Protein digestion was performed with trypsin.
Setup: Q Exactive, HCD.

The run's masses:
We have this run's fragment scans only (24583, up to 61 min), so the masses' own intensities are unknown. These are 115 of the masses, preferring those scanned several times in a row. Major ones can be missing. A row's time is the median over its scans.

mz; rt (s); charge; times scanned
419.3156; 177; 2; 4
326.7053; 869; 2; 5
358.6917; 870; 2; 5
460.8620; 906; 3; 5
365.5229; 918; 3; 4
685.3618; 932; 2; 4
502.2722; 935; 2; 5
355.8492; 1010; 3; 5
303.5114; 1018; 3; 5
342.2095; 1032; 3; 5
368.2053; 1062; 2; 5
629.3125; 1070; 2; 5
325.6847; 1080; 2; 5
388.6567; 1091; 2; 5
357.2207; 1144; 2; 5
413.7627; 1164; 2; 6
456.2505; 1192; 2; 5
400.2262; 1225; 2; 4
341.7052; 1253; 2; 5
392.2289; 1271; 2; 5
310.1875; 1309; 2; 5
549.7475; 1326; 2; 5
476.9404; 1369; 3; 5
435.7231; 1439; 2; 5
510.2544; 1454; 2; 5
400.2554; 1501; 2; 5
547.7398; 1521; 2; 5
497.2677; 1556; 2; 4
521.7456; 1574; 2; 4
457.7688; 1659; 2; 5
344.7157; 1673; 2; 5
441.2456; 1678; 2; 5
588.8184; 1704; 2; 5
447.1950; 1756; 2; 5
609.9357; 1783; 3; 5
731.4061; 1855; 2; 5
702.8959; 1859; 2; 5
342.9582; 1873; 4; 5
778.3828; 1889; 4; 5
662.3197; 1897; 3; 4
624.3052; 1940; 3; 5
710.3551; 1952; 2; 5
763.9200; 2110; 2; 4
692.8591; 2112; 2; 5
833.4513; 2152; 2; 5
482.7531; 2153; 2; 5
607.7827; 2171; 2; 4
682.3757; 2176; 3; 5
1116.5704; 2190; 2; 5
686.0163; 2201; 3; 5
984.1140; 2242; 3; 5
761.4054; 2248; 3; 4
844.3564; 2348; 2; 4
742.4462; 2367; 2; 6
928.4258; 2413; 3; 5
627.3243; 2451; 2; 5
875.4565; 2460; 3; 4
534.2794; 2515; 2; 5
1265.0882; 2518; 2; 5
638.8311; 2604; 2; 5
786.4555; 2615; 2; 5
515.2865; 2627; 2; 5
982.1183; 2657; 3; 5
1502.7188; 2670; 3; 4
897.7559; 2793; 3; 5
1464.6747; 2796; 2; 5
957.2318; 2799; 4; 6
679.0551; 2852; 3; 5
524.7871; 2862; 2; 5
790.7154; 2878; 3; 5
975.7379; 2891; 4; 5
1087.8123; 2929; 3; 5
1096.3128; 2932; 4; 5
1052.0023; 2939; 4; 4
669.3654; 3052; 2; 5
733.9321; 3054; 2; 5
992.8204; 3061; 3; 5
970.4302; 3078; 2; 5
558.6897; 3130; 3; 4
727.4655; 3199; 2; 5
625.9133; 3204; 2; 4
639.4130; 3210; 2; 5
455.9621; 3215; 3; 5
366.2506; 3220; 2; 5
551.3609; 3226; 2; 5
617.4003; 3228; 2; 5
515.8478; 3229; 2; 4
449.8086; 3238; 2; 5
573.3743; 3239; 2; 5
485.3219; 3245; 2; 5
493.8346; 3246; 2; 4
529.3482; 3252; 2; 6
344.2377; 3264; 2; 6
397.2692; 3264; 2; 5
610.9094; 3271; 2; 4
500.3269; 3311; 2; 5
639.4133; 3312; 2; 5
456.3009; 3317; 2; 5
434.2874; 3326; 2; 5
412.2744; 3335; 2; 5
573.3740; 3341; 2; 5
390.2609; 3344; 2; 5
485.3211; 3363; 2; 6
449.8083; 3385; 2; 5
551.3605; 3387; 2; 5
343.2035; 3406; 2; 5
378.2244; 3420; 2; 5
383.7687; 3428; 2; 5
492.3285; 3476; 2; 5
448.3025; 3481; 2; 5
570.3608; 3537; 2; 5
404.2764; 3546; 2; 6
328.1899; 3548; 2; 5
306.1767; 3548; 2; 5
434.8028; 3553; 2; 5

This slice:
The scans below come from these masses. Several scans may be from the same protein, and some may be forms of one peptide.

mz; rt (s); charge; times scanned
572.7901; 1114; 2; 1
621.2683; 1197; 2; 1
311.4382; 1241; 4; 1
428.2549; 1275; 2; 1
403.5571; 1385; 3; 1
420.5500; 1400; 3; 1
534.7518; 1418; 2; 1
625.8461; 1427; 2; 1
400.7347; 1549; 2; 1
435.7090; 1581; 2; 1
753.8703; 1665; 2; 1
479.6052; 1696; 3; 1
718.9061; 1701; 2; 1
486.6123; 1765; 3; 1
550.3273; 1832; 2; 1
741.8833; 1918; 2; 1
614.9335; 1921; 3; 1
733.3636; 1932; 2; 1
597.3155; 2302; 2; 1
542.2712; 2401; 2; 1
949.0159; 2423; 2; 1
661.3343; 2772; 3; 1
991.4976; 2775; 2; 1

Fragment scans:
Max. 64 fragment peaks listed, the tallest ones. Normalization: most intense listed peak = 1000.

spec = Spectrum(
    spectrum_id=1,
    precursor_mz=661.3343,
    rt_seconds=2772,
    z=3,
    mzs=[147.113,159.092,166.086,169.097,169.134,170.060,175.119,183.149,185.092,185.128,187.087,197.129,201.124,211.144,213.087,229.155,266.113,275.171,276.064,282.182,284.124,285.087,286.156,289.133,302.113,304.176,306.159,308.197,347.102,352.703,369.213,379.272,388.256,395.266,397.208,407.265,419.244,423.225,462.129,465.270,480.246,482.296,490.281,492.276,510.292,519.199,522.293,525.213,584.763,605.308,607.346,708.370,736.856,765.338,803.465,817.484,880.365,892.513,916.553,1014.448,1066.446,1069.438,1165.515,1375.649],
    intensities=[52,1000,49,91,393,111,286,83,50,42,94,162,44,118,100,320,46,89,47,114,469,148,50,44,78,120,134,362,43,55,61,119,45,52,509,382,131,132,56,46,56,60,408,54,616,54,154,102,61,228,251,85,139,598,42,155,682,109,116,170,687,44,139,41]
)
Top candidate: DPALLPPLVWDC[Carbamidomethyl]DALMR (confidence 99%)
Peaks accounted for:
y1 175.12
y2 306.16
y3 419.24
y4 490.28
y5 605.31
y6 765.34
y7 880.37
y8 1066.45
y9 1165.52
y11 1375.65
y12++ 736.86
b2 213.09
b3 284.12
b4 397.21
b5 510.29
b6 607.35
b8 817.48
b9 916.55
y2-NH3 289.13
y8-NH3++ 525.21
b3-H2O 266.11
a2 185.09
a4 369.21
a5 482.30
int(PA) 169.10
int(LP-CO) 183.15
int(AL) 185.13
int(LP) 211.14
int(DC[Carbamidomethyl]) 276.06
int(PAL) 282.18
int(VW) 286.16
int(WD) 302.11
int(LPP) 308.20
int(C[Carbamidomethyl]DA) 347.10
int(PALL) 395.27
int(PPLV) 407.27
int(DC[Carbamidomethyl]DA) 462.13
int(PPLVWD) 708.37
imm(W) 159.09

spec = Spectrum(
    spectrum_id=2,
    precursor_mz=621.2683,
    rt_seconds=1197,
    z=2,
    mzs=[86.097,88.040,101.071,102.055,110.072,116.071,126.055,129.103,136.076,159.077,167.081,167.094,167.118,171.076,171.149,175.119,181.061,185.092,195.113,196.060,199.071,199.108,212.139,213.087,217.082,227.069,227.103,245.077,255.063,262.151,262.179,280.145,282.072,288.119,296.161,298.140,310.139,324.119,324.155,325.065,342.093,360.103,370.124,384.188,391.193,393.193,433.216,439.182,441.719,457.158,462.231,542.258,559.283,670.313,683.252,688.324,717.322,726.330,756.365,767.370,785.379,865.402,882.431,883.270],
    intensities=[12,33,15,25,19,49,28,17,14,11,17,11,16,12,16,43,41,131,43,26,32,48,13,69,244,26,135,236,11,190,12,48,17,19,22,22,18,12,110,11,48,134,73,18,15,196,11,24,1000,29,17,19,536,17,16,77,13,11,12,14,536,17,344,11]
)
Top candidate: DEDPPEPAESR (confidence 99%)
Peaks accounted for:
y1 175.12
y2 262.15
y3 391.19
y4 462.23
y5 559.28
y5++ 280.15
y6 688.32
y7 785.38
y7++ 393.19
y8 882.43
y8++ 441.72
b2 245.08
b3 360.10
b4 457.16
b6 683.25
y5-NH3 542.26
y6-H2O 670.31
y7-H2O 767.37
y7-H2O++ 384.19
y8-NH3 865.40
b2-H2O 227.07
b3-H2O 342.09
a1 88.04
a2 217.08
int(PP-CO) 167.12
int(DP-CO) 185.09
int(PP) 195.11
int(PE-CO) 199.11
int(DP) 213.09
int(PE) 227.10
int(AES) 288.12
int(EPA) 298.14
int(DPP) 310.14
int(PPE) 324.16
int(EDPP) 439.18
imm(E) 102.06

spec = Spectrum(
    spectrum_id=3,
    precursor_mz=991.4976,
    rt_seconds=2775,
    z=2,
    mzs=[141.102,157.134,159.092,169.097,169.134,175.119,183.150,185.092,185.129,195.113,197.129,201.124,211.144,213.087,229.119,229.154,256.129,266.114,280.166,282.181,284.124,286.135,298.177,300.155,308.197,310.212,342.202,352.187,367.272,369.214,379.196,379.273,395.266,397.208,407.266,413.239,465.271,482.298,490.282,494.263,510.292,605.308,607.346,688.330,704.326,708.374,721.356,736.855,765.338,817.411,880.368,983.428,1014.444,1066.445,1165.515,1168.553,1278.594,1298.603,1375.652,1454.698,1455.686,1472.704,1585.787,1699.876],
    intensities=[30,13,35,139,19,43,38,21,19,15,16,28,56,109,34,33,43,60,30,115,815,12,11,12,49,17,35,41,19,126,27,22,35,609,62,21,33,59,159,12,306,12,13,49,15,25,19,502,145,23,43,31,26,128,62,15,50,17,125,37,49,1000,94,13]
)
The same neutral mass as scan 1, in a different charge state and at about the same time. The peaks in common include that scan's y4, y5, y6, y7, y8, y9, y11 and y12++.
Top candidate: DPALLPPLVWDC[Carbamidomethyl]DALMR (confidence 99%)
Peaks accounted for:
y1 175.12
y4 490.28
y5 605.31
y6 765.34
y7 880.37
y8 1066.45
y9 1165.52
y10 1278.59
y11 1375.65
y11++ 688.33
y12 1472.70
y12++ 736.86
y13 1585.79
b2 213.09
b3 284.12
b4 397.21
b5 510.29
b6 607.35
y12-H2O 1454.70
y12-NH3 1455.69
b3-H2O 266.11
b4-H2O 379.20
a2 185.09
a3 256.13
a4 369.21
a5 482.30
int(PA-CO) 141.10
int(AL-CO) 157.13
int(PA) 169.10
int(LP-CO) 183.15
int(AL) 185.13
int(PP) 195.11
int(LP) 211.14
int(PAL) 282.18
int(DAL) 300.16
int(LPP) 308.20
int(PLV) 310.21
int(PALL) 395.27
int(PPLV) 407.27
int(PPLVWD) 708.37
imm(W) 159.09

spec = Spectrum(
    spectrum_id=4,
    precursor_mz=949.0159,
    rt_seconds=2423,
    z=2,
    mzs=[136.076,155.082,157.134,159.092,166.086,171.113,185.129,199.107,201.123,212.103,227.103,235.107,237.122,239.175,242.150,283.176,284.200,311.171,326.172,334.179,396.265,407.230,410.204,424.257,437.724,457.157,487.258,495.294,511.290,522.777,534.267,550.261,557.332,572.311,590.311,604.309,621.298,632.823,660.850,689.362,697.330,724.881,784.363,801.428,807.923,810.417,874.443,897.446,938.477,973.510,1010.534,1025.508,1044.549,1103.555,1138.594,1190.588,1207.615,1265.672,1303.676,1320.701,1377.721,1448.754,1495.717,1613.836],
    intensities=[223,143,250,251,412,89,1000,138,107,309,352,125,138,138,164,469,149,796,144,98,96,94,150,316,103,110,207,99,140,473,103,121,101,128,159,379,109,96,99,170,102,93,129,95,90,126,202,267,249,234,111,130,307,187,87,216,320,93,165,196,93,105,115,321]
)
Top candidate: LAVPGGVISPEHVAYLGAF (confidence 99%)
Peaks accounted for:
y1 166.09
y2 237.12
y4 407.23
y10 1103.56
y11 1190.59
y12 1303.68
y16 1613.84
b2 185.13
b3 284.20
b6 495.29
a2 157.13
int(PGG) 212.10
int(LGA) 242.15
int(VPGG) 311.17
int(VAY) 334.18
int(PGGVI) 424.26
int(PGGVIS) 511.29
int(PEHVA) 534.27
int(PEHVAY) 697.33
imm(Y) 136.08

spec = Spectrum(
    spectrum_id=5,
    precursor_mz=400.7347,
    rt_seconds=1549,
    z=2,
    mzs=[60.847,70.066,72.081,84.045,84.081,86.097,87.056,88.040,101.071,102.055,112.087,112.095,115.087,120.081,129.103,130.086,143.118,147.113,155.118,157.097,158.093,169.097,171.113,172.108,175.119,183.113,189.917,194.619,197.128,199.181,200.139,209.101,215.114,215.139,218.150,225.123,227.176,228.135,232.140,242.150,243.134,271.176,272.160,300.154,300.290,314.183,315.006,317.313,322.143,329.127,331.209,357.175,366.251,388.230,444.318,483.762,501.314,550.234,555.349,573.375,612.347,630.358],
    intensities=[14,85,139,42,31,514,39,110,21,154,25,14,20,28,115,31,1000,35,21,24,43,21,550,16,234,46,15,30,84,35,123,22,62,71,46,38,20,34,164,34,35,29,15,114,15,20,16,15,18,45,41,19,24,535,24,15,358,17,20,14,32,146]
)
Top candidate: GLELGVGR (confidence 98%)
Peaks accounted for:
y1 175.12
y2 232.14
y3 331.21
y4 388.23
y4++ 194.62
y5 501.31
y6 630.36
b2 171.11
b3 300.15
y1-NH3 158.09
y2-NH3 215.11
y3-NH3 314.18
y6-H2O 612.35
a2 143.12
a3 272.16
int(GV-CO) 129.10
int(GV) 157.10
int(LE-CO) 215.14
int(LE-H2O) 225.12
int(LE) 243.13
imm(V) 72.08
imm(E-H2O) 84.05
imm(L/I) 86.10
imm(E) 102.06
imm(R-NH3) 112.09

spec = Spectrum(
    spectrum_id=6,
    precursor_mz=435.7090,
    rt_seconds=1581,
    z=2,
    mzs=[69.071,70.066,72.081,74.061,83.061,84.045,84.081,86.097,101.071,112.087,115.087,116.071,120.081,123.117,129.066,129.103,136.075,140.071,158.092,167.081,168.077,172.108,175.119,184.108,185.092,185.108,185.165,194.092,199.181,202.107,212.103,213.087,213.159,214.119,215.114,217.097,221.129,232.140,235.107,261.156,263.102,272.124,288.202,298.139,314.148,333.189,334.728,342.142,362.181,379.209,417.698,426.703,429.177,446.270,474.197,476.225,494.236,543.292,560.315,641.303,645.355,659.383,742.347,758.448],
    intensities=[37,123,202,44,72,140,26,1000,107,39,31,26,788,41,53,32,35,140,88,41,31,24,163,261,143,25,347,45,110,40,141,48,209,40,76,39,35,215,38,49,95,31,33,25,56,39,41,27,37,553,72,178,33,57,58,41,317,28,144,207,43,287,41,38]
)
Top candidate: QTFDFGR (confidence 99%)
Peaks accounted for:
y1 175.12
y2 232.14
y3 379.21
y4 494.24
y5 641.30
y6 742.35
y1-NH3 158.09
y2-NH3 215.11
y3-NH3 362.18
y4-H2O 476.23
b2-H2O 212.10
b2-NH3 213.09
b4-H2O 474.20
a1 101.07
parent-H2O++ 426.70
int(FD-CO) 235.11
int(FD) 263.10
imm(T) 74.06
imm(Q-NH3) 84.05
imm(R-NH3) 112.09
imm(F) 120.08

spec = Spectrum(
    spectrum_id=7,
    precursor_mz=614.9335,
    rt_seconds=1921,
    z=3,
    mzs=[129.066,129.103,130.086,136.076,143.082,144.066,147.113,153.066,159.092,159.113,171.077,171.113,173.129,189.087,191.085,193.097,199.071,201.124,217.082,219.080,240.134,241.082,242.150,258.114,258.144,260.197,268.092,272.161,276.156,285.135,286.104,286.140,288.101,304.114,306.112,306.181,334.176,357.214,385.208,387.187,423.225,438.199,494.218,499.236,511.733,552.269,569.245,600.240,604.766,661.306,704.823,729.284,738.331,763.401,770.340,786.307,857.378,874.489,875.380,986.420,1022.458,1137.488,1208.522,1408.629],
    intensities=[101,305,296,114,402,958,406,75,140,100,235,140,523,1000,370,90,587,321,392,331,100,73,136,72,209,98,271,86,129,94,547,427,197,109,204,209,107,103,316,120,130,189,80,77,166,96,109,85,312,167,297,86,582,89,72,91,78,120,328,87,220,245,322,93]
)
Top candidate: DTSMSLADFHGEEFEK (confidence 99%)
Peaks accounted for:
y1 147.11
y2 276.16
y3 423.23
y4 552.27
y6 738.33
y7++ 438.20
y8 1022.46
y8++ 511.73
y9 1137.49
y9++ 569.25
y10 1208.52
y10++ 604.77
y11++ 661.31
y12 1408.63
y12++ 704.82
y13++ 770.34
b2 217.08
b3 304.11
y1-H2O 129.10
y1-NH3 130.09
y2-H2O 258.14
y7-H2O 857.38
b2-H2O 199.07
b3-H2O 286.10
a2 189.09
int(SL-CO) 173.13
int(SM-CO) 191.09
int(SL) 201.12
int(SM) 219.08
int(SLA) 272.16
int(FH) 285.14
int(SMS-H2O) 288.10
int(SMS) 306.11
int(SLAD) 387.19

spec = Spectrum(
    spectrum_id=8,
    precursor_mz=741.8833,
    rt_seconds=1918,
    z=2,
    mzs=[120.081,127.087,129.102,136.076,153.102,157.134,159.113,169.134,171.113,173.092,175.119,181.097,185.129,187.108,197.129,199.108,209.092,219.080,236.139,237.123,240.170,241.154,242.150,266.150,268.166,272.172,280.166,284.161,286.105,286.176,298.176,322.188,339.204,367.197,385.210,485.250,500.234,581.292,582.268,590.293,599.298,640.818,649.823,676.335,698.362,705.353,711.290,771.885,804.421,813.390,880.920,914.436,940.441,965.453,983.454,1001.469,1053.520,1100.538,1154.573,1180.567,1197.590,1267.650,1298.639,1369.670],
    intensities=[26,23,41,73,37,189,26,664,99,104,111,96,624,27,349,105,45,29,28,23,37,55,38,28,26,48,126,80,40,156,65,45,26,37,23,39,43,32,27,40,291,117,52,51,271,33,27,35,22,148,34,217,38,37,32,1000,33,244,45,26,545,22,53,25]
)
Top candidate: IATPVSTDVNYFR (confidence 99%)
Peaks accounted for:
y1 175.12
y2 322.19
y3 485.25
y4 599.30
y5 698.36
y6 813.39
y7 914.44
y8 1001.47
y9 1100.54
y10 1197.59
y11 1298.64
y11++ 649.82
y12 1369.67
b2 185.13
b3 286.18
y4-NH3 582.27
y8-H2O 983.45
y10-NH3 1180.57
y10-H2O++ 590.29
y11-H2O++ 640.82
y12-H2O++ 676.34
b3-H2O 268.17
a2 157.13
int(VS-CO) 159.11
int(PV-CO) 169.13
int(TP-CO) 171.11
int(AT) 173.09
int(TP-H2O) 181.10
int(VS) 187.11
int(PV) 197.13
int(TP) 199.11
int(PVS-H2O) 266.15
int(TPV-H2O) 280.17
int(PVS) 284.16
int(TPV) 298.18
int(TPVS) 385.21
int(PVSTD) 500.23
imm(F) 120.08
imm(Y) 136.08

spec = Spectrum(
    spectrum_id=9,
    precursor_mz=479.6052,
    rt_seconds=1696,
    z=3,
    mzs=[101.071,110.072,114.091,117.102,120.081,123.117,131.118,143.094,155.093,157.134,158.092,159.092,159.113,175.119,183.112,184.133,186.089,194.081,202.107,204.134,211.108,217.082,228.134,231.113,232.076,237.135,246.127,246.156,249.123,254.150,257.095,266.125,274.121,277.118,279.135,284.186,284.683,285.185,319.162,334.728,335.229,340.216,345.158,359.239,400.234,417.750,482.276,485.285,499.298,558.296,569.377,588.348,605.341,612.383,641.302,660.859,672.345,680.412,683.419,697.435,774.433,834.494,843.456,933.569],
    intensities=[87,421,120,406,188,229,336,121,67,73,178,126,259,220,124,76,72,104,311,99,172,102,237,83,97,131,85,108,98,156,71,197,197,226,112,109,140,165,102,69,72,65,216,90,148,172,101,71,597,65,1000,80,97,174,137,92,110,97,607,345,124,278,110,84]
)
Top candidate: VQFEVHQPLIAR (confidence 99%)
Peaks accounted for:
y1 175.12
y2 246.16
y3 359.24
y5 569.38
y6 697.44
y7 834.49
y7++ 417.75
y8 933.57
y10++ 605.34
b2 228.13
y1-NH3 158.09
y6-NH3 680.41
y11-NH3++ 660.86
b2-NH3 211.11
imm(Q) 101.07
imm(H) 110.07
imm(F) 120.08

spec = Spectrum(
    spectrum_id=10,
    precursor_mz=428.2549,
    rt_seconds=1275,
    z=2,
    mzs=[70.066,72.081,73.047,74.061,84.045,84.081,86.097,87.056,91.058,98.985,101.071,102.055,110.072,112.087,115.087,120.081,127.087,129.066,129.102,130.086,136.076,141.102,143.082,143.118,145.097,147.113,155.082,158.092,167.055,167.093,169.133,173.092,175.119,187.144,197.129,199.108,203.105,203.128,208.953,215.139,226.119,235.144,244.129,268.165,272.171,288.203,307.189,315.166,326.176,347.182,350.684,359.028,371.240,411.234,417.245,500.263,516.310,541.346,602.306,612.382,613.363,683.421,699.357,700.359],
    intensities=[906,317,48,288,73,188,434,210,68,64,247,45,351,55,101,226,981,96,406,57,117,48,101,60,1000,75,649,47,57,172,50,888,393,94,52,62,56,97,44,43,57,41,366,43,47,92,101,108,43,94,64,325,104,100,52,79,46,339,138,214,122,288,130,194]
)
Top candidate: TAAALGPVR (confidence 95%)
Peaks accounted for:
y1 175.12
y3 371.24
y5 541.35
y6 612.38
y7 683.42
b2 173.09
b3 244.13
b4 315.17
y1-NH3 158.09
y4-NH3 411.23
b2-H2O 155.08
b3-H2O 226.12
a1 74.06
a2 145.10
int(AA-CO) 115.09
int(AA) 143.08
int(PV-CO) 169.13
int(PV) 197.13
int(LGP) 268.17
imm(P) 70.07
imm(V) 72.08
imm(L/I) 86.10
imm(R-NH3) 112.09

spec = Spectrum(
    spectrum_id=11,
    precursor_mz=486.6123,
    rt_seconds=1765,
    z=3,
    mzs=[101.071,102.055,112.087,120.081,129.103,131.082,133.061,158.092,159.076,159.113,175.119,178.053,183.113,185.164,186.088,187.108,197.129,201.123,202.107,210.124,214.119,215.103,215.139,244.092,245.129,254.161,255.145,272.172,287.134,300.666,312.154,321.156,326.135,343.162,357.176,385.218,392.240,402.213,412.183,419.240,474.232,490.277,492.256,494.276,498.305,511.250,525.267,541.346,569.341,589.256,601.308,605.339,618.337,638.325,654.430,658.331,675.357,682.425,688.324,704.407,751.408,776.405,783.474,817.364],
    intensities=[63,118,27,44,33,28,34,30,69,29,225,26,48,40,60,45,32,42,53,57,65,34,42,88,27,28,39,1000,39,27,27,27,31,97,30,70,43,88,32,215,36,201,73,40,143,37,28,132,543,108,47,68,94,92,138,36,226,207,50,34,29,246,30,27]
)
Top candidate: RVELAITGQAPFR (confidence 98%)
Peaks accounted for:
y1 175.12
y3 419.24
y3++ 210.12
y4 490.28
y5 618.34
y6 675.36
y7 776.41
b3 385.22
b4 498.31
b5 569.34
b6 682.43
b7 783.47
b7++ 392.24
y1-NH3 158.09
y3-NH3 402.21
y5-NH3 601.31
y6-NH3 658.33
b2-NH3++ 120.08
a5 541.35
a6 654.43
int(TG-CO) 131.08
int(TG) 159.08
int(GQ) 186.09
int(IT-H2O) 197.13
int(IT) 215.14
int(PF) 245.13
int(TGQ) 287.13
imm(Q) 101.07
imm(E) 102.06
imm(R-NH3) 112.09

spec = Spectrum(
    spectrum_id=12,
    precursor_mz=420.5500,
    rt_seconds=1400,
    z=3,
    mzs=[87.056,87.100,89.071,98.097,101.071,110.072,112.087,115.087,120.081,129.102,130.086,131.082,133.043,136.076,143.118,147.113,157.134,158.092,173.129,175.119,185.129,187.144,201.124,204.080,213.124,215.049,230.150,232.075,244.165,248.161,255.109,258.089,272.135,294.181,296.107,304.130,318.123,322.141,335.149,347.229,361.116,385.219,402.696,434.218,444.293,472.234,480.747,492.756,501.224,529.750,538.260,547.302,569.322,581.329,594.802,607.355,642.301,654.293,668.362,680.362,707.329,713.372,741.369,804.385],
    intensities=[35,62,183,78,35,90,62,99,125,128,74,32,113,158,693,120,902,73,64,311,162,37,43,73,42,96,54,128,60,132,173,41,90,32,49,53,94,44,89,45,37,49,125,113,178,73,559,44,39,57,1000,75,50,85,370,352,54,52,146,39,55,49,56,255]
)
Top candidate: ALDRPC[Carbamidomethyl]LVC[Carbamidomethyl]R (confidence 99%)
Peaks accounted for:
y1 175.12
y2 335.15
y3 434.22
y4 547.30
y5 707.33
y6 804.39
y6++ 402.70
y7++ 480.75
y8++ 538.26
y9++ 594.80
b2 185.13
y1-NH3 158.09
y2-NH3 318.12
y7-NH3++ 472.23
y8-NH3++ 529.75
a2 157.13
int(PC[Carbamidomethyl]) 258.09
int(DR) 272.14
int(LDR) 385.22
imm(R-NH3) 112.09
imm(C(cam)) 133.04

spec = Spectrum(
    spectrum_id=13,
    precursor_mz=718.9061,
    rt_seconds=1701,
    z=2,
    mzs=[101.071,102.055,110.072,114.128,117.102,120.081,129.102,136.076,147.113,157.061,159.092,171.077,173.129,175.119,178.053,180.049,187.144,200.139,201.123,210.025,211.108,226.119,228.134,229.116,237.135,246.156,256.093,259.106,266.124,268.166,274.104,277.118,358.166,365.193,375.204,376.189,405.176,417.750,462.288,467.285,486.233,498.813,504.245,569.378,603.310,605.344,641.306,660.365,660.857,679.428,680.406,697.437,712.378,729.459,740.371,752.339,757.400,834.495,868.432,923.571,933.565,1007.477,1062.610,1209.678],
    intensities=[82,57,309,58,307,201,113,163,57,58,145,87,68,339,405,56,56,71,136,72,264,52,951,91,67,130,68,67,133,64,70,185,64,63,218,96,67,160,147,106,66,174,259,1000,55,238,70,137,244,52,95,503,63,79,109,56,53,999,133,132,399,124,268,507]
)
Same neutral mass as scan 9, in a different charge state and at about the same time. The peaks in common include that scan's y1, y2, y5, y6, y7, y7++, y8 and y10++.
Top candidate: VQFEVHQPLIAR (confidence 99%)
Peaks accounted for:
y1 175.12
y2 246.16
y5 569.38
y6 697.44
y7 834.50
y7++ 417.75
y8 933.57
y8++ 467.29
y9 1062.61
y10 1209.68
y10++ 605.34
b2 228.13
b3 375.20
b4 504.25
b5 603.31
b6 740.37
b7 868.43
y6-NH3 680.41
y11-H2O++ 660.37
y11-NH3++ 660.86
b2-NH3 211.11
b4-H2O 486.23
a2 200.14
a6 712.38
int(EV-CO) 201.12
int(QP) 226.12
int(EV) 229.12
int(VH) 237.14
int(FE-H2O) 259.11
int(HQ) 266.12
int(FE) 277.12
int(VHQ) 365.19
int(FEV) 376.19
int(QFE) 405.18
imm(Q) 101.07
imm(E) 102.06
imm(H) 110.07
imm(F) 120.08

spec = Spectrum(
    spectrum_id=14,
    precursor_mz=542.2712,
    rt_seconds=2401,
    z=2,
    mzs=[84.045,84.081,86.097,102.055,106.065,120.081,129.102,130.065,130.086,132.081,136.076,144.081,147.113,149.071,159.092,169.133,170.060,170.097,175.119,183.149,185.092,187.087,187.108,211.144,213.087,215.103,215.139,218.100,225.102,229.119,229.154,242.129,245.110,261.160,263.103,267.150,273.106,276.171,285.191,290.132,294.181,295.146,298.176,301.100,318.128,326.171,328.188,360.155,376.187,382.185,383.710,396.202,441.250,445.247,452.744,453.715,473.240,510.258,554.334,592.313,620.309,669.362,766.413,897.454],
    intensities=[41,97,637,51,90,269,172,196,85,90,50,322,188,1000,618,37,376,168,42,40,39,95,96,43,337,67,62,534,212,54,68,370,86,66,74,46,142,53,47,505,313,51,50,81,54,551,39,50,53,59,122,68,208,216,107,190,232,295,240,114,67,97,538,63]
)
Top candidate: WMPDLFFK (confidence 99%)
Peaks accounted for:
y1 147.11
y2 294.18
y3 441.25
y4 554.33
y5 669.36
y6 766.41
y6++ 383.71
y7 897.45
b2 318.13
y1-H2O 129.10
y1-NH3 130.09
y2-H2O 276.17
a2 290.13
int(PDL) 326.17
int(DLF) 376.19
int(PDLF) 473.24
int(PDLFF) 620.31
imm(K-NH3) 84.08
imm(L/I) 86.10
imm(F) 120.08
imm(W) 159.09

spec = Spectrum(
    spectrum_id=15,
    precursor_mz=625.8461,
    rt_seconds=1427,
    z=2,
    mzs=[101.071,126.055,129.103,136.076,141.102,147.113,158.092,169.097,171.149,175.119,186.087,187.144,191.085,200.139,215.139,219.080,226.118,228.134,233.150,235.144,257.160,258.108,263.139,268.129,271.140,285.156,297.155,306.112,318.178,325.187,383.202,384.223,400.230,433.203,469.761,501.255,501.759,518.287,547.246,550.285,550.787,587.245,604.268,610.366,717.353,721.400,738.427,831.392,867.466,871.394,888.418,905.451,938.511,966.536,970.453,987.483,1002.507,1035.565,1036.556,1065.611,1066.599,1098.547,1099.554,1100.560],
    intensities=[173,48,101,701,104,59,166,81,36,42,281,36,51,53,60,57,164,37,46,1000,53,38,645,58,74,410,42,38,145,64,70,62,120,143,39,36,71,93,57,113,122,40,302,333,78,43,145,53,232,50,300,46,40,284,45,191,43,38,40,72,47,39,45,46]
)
Top candidate: NAVVEQPLPQR (confidence 99%)
Peaks accounted for:
y1 175.12
y3 400.23
y5 610.37
y6 738.43
y7 867.47
y8 966.54
y9 1065.61
b2 186.09
b3 285.16
b4 384.22
y3-NH3 383.20
y6-NH3 721.40
b3-NH3 268.13
a2 158.09
a3 257.16
imm(Q) 101.07

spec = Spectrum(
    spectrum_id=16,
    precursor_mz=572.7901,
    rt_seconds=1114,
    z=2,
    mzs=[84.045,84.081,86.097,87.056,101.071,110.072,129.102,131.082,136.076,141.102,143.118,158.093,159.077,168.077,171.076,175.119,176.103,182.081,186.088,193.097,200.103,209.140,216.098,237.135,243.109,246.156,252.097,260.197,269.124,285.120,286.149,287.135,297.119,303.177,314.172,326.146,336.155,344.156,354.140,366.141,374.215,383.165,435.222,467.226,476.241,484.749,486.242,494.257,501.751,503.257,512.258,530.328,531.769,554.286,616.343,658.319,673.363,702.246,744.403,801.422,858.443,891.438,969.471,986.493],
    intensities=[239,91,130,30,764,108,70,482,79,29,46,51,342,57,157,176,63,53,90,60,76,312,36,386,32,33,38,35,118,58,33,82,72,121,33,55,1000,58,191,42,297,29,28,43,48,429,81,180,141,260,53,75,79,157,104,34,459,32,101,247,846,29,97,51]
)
Top candidate: SAQGGAGLEAGAR (confidence 99%)
Peaks accounted for:
y1 175.12
y2 246.16
y3 303.18
y4 374.22
y5 503.26
y6 616.34
y7 673.36
y8 744.40
y9 801.42
y10 858.44
y11 986.49
b2 159.08
b3 287.14
b4 344.16
y1-NH3 158.09
y3-NH3 286.15
y11-NH3 969.47
y11-H2O++ 484.75
b3-H2O 269.12
b4-H2O 326.15
b5-H2O 383.17
a2 131.08
int(QG) 186.09
int(AQ) 200.10
int(QGG) 243.11
int(LEA) 314.17
imm(E-H2O) 84.05
imm(L/I) 86.10
imm(Q) 101.07

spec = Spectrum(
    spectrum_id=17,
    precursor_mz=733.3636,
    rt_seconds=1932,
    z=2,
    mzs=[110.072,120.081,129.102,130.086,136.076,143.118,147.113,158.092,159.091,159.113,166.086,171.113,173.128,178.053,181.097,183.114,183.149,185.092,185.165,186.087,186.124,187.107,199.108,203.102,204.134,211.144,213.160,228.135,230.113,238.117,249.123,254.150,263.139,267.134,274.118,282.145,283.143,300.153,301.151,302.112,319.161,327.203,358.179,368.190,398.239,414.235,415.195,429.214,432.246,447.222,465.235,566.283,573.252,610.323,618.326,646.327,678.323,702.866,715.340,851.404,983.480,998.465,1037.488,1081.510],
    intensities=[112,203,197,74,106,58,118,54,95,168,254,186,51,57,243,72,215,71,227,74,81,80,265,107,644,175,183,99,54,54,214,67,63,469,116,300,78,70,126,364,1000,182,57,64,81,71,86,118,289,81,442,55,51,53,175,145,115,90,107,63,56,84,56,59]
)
Top candidate: VLNATGADSATPTTF (confidence 99%)
Peaks accounted for:
y1 166.09
y2 267.13
y4 465.24
y5 566.28
b2 213.16
b3 327.20
b4 398.24
y2-H2O 249.12
y4-H2O 447.22
b7-NH3 610.32
b11-H2O 983.48
b12-NH3 1081.51
a2 185.17
int(ATG) 230.11
int(TPT-H2O) 282.15
int(TPT) 300.15
int(ATGA) 301.15
imm(F) 120.08

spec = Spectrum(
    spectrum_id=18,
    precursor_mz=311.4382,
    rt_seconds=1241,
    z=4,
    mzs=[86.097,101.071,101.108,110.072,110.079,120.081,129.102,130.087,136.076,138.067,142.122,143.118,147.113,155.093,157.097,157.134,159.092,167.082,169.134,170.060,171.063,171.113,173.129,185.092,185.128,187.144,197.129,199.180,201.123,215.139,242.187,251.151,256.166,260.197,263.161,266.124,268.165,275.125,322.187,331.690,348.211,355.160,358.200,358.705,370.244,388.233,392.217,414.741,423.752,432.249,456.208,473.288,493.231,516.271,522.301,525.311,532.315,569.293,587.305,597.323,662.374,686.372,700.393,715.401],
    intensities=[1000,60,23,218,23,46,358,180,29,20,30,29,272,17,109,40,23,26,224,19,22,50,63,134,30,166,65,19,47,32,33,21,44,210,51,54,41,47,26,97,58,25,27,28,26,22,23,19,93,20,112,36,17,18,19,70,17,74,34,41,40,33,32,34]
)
Top candidate: ISPVALHHQLK (confidence 99%)
Peaks accounted for:
y1 147.11
y2 260.20
y4 525.31
y4++ 263.16
y5 662.37
y5++ 331.69
y6++ 388.23
y7++ 423.75
y8++ 473.29
y9+++ 348.21
b2 201.12
y1-H2O 129.10
y1-NH3 130.09
y2-H2O 242.19
y3-H2O 370.24
a2 173.13
int(VA-CO) 143.12
int(SP-CO) 157.10
int(AL-CO) 157.13
int(SP-H2O) 167.08
int(PV-CO) 169.13
int(VA) 171.11
int(SP) 185.09
int(AL) 185.13
int(PV) 197.13
int(LH) 251.15
int(HQ) 266.12
int(PVA) 268.17
int(HH) 275.13
int(ALH) 322.19
int(LHHQ) 516.27
imm(L/I) 86.10
imm(Q) 101.07
imm(K) 101.11
imm(H) 110.07

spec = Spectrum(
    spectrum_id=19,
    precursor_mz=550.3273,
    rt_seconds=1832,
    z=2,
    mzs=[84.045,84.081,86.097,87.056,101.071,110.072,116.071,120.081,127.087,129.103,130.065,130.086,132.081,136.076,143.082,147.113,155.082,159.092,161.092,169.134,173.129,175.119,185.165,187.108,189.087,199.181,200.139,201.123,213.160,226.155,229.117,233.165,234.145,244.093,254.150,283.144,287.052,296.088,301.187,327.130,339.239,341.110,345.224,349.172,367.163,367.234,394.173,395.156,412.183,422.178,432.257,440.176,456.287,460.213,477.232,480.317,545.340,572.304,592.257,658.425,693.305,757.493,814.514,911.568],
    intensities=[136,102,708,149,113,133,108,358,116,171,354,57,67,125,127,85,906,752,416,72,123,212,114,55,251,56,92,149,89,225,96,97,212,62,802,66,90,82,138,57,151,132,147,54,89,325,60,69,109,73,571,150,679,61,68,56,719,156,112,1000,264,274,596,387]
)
Top candidate: TSPGVLISGLR (confidence 99%)
Peaks accounted for:
y1 175.12
y3 345.22
y4 432.26
y5 545.34
y6 658.43
y7 757.49
y8 814.51
y9 911.57
y9++ 456.29
b2 189.09
a2 161.09
int(PG-CO) 127.09
int(PG) 155.08
int(IS-CO) 173.13
int(VL-CO) 185.17
int(IS) 201.12
int(VL) 213.16
int(PGV) 254.15
int(PGVL) 367.23
int(PGVLI) 480.32
imm(L/I) 86.10

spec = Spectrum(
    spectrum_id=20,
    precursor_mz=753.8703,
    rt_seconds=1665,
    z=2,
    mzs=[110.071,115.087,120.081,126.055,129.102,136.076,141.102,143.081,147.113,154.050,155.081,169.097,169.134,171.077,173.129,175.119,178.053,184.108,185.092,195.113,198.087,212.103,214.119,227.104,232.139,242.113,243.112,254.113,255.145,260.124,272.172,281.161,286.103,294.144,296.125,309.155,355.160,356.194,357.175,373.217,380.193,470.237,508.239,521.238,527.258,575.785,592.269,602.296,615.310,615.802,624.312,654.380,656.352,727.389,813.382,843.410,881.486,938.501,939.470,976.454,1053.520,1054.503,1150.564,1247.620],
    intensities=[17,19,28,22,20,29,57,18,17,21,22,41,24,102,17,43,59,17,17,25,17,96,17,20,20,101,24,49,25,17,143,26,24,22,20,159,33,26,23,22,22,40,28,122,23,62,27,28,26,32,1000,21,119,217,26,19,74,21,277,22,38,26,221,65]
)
Top candidate: STAPPNPDAPWTPR (confidence 99%)
Peaks accounted for:
y1 175.12
y2 272.17
y3 373.22
y5 656.35
y6 727.39
y8 939.47
y8++ 470.24
y9 1053.52
y9++ 527.26
y10 1150.56
y10++ 575.79
y11 1247.62
y11++ 624.31
b3 260.12
b4 357.18
y2-NH3 255.15
y3-NH3 356.19
y11-H2O++ 615.31
y11-NH3++ 615.80
b2-H2O 171.08
b3-H2O 242.11
int(AP-CO) 141.10
int(AP) 169.10
int(PN-CO) 184.11
int(PP) 195.11
int(PN) 212.10
int(PPN) 309.16
int(APPN) 380.19
int(PPNPD) 521.24
int(PPNPDA) 592.27

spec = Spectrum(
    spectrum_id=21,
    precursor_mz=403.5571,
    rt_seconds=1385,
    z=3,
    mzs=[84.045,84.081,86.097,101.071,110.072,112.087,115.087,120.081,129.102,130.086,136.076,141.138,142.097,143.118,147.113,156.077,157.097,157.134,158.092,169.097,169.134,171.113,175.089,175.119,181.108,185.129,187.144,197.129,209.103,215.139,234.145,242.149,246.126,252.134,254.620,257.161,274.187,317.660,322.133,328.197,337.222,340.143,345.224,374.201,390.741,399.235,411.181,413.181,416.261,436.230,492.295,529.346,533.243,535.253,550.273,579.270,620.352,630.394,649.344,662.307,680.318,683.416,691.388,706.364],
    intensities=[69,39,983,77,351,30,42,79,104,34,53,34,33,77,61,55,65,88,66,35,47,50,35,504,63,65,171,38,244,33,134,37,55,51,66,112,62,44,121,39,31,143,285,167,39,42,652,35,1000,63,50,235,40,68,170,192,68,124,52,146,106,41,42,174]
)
Top candidate: HAMAPATIAAVR (confidence 99%)
Peaks accounted for:
y1 175.12
y2 274.19
y3 345.22
y4 416.26
y5 529.35
y6 630.39
b2 209.10
b3 340.14
b4 411.18
b5++ 254.62
b6 579.27
b7 680.32
y1-NH3 158.09
y2-NH3 257.16
y3-NH3 328.20
y4-NH3 399.24
y7-H2O 683.42
y8-H2O++ 390.74
b3-H2O 322.13
b7-H2O 662.31
a2 181.11
int(AV-CO) 143.12
int(IA-CO) 157.13
int(AP) 169.10
int(AV) 171.11
int(IA) 185.13
int(TI-CO) 187.14
int(TI-H2O) 197.13
int(TI) 215.14
int(AAV) 242.15
imm(L/I) 86.10
imm(H) 110.07
imm(R-NH3) 112.09

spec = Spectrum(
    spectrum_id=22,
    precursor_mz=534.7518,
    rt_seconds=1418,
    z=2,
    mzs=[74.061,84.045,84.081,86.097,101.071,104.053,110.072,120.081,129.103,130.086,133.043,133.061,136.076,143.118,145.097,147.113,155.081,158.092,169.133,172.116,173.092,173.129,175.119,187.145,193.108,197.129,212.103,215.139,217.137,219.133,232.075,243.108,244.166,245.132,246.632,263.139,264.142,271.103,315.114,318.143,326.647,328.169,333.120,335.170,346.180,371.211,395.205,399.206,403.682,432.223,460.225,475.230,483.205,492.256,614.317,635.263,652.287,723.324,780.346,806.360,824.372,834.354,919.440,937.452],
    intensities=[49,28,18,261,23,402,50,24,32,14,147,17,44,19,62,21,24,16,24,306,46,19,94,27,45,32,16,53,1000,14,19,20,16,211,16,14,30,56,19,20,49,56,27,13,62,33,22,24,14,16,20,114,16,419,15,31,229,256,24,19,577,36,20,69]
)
Top candidate: MLTAC[Carbamidomethyl]PGYR (confidence 99%)
Peaks accounted for:
y1 175.12
y3 395.21
y4 492.26
y4++ 246.63
y5 652.29
y5++ 326.65
y6 723.32
y7 824.37
y8 937.45
b2 245.13
b3 346.18
y1-NH3 158.09
y4-NH3 475.23
y5-NH3 635.26
y7-H2O 806.36
y7-H2O++ 403.68
y8-H2O 919.44
y8-H2O++ 460.23
b3-H2O 328.17
b4-H2O 399.21
a2 217.14
int(TA-CO) 145.10
int(PG) 155.08
int(TA) 173.09
int(LT-CO) 187.15
int(LT-H2O) 197.13
int(LT) 215.14
int(AC[Carbamidomethyl]) 232.08
int(C[Carbamidomethyl]PG) 315.11
int(PGY) 318.14
int(TAC[Carbamidomethyl]) 333.12
imm(T) 74.06
imm(L/I) 86.10
imm(M) 104.05
imm(C(cam)) 133.04
imm(Y) 136.08

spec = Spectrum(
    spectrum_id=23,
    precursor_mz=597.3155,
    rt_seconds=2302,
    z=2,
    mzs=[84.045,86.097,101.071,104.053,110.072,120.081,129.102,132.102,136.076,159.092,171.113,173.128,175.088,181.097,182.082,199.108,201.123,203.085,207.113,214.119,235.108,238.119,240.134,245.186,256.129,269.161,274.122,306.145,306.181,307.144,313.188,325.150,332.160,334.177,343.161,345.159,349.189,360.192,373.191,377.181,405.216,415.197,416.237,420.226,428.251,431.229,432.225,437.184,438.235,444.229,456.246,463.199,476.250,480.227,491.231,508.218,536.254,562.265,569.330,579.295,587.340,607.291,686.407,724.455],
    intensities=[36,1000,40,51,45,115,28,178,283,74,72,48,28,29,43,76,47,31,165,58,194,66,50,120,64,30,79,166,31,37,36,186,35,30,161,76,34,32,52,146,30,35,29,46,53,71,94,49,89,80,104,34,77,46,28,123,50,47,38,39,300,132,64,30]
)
Top candidate: YAAAMVPTGSLL (confidence 99%)
Peaks accounted for:
y1 132.10
y2 245.19
y6 587.34
y7 686.41
b2 235.11
b3 306.15
b4 377.18
b5 508.22
b6 607.29
y6-H2O 569.33
a2 207.11
a4 349.19
a5 480.23
a6 579.30
int(PT-CO) 171.11
int(SL-CO) 173.13
int(PT-H2O) 181.10
int(PT) 199.11
int(SL) 201.12
int(AM) 203.09
int(AAA) 214.12
int(PTG-H2O) 238.12
int(PTG) 256.13
int(AAM) 274.12
int(PTGS) 343.16
int(AAAM) 345.16
int(AAMV) 373.19
int(PTGSL) 456.25
imm(L/I) 86.10
imm(M) 104.05
imm(Y) 136.08

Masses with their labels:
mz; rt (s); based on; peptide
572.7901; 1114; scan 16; SAQGGAGLEAGAR
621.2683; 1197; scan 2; DEDPPEPAESR
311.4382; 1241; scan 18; ISPVALHHQLK
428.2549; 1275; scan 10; TAAALGPVR
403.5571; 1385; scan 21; HAMAPATIAAVR
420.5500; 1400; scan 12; ALDRPC[Carbamidomethyl]LVC[Carbamidomethyl]R
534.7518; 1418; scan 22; MLTAC[Carbamidomethyl]PGYR
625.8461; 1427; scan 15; NAVVEQPLPQR
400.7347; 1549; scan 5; GLELGVGR
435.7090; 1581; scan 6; QTFDFGR
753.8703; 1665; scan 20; STAPPNPDAPWTPR
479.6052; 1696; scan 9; VQFEVHQPLIAR
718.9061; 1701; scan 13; VQFEVHQPLIAR
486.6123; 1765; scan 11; RVELAITGQAPFR
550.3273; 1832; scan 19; TSPGVLISGLR
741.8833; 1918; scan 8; IATPVSTDVNYFR
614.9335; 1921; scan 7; DTSMSLADFHGEEFEK
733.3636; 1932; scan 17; VLNATGADSATPTTF
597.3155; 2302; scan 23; YAAAMVPTGSLL
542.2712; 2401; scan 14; WMPDLFFK
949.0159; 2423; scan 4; LAVPGGVISPEHVAYLGAF
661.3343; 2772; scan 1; DPALLPPLVWDC[Carbamidomethyl]DALMR
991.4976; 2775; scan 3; DPALLPPLVWDC[Carbamidomethyl]DALMR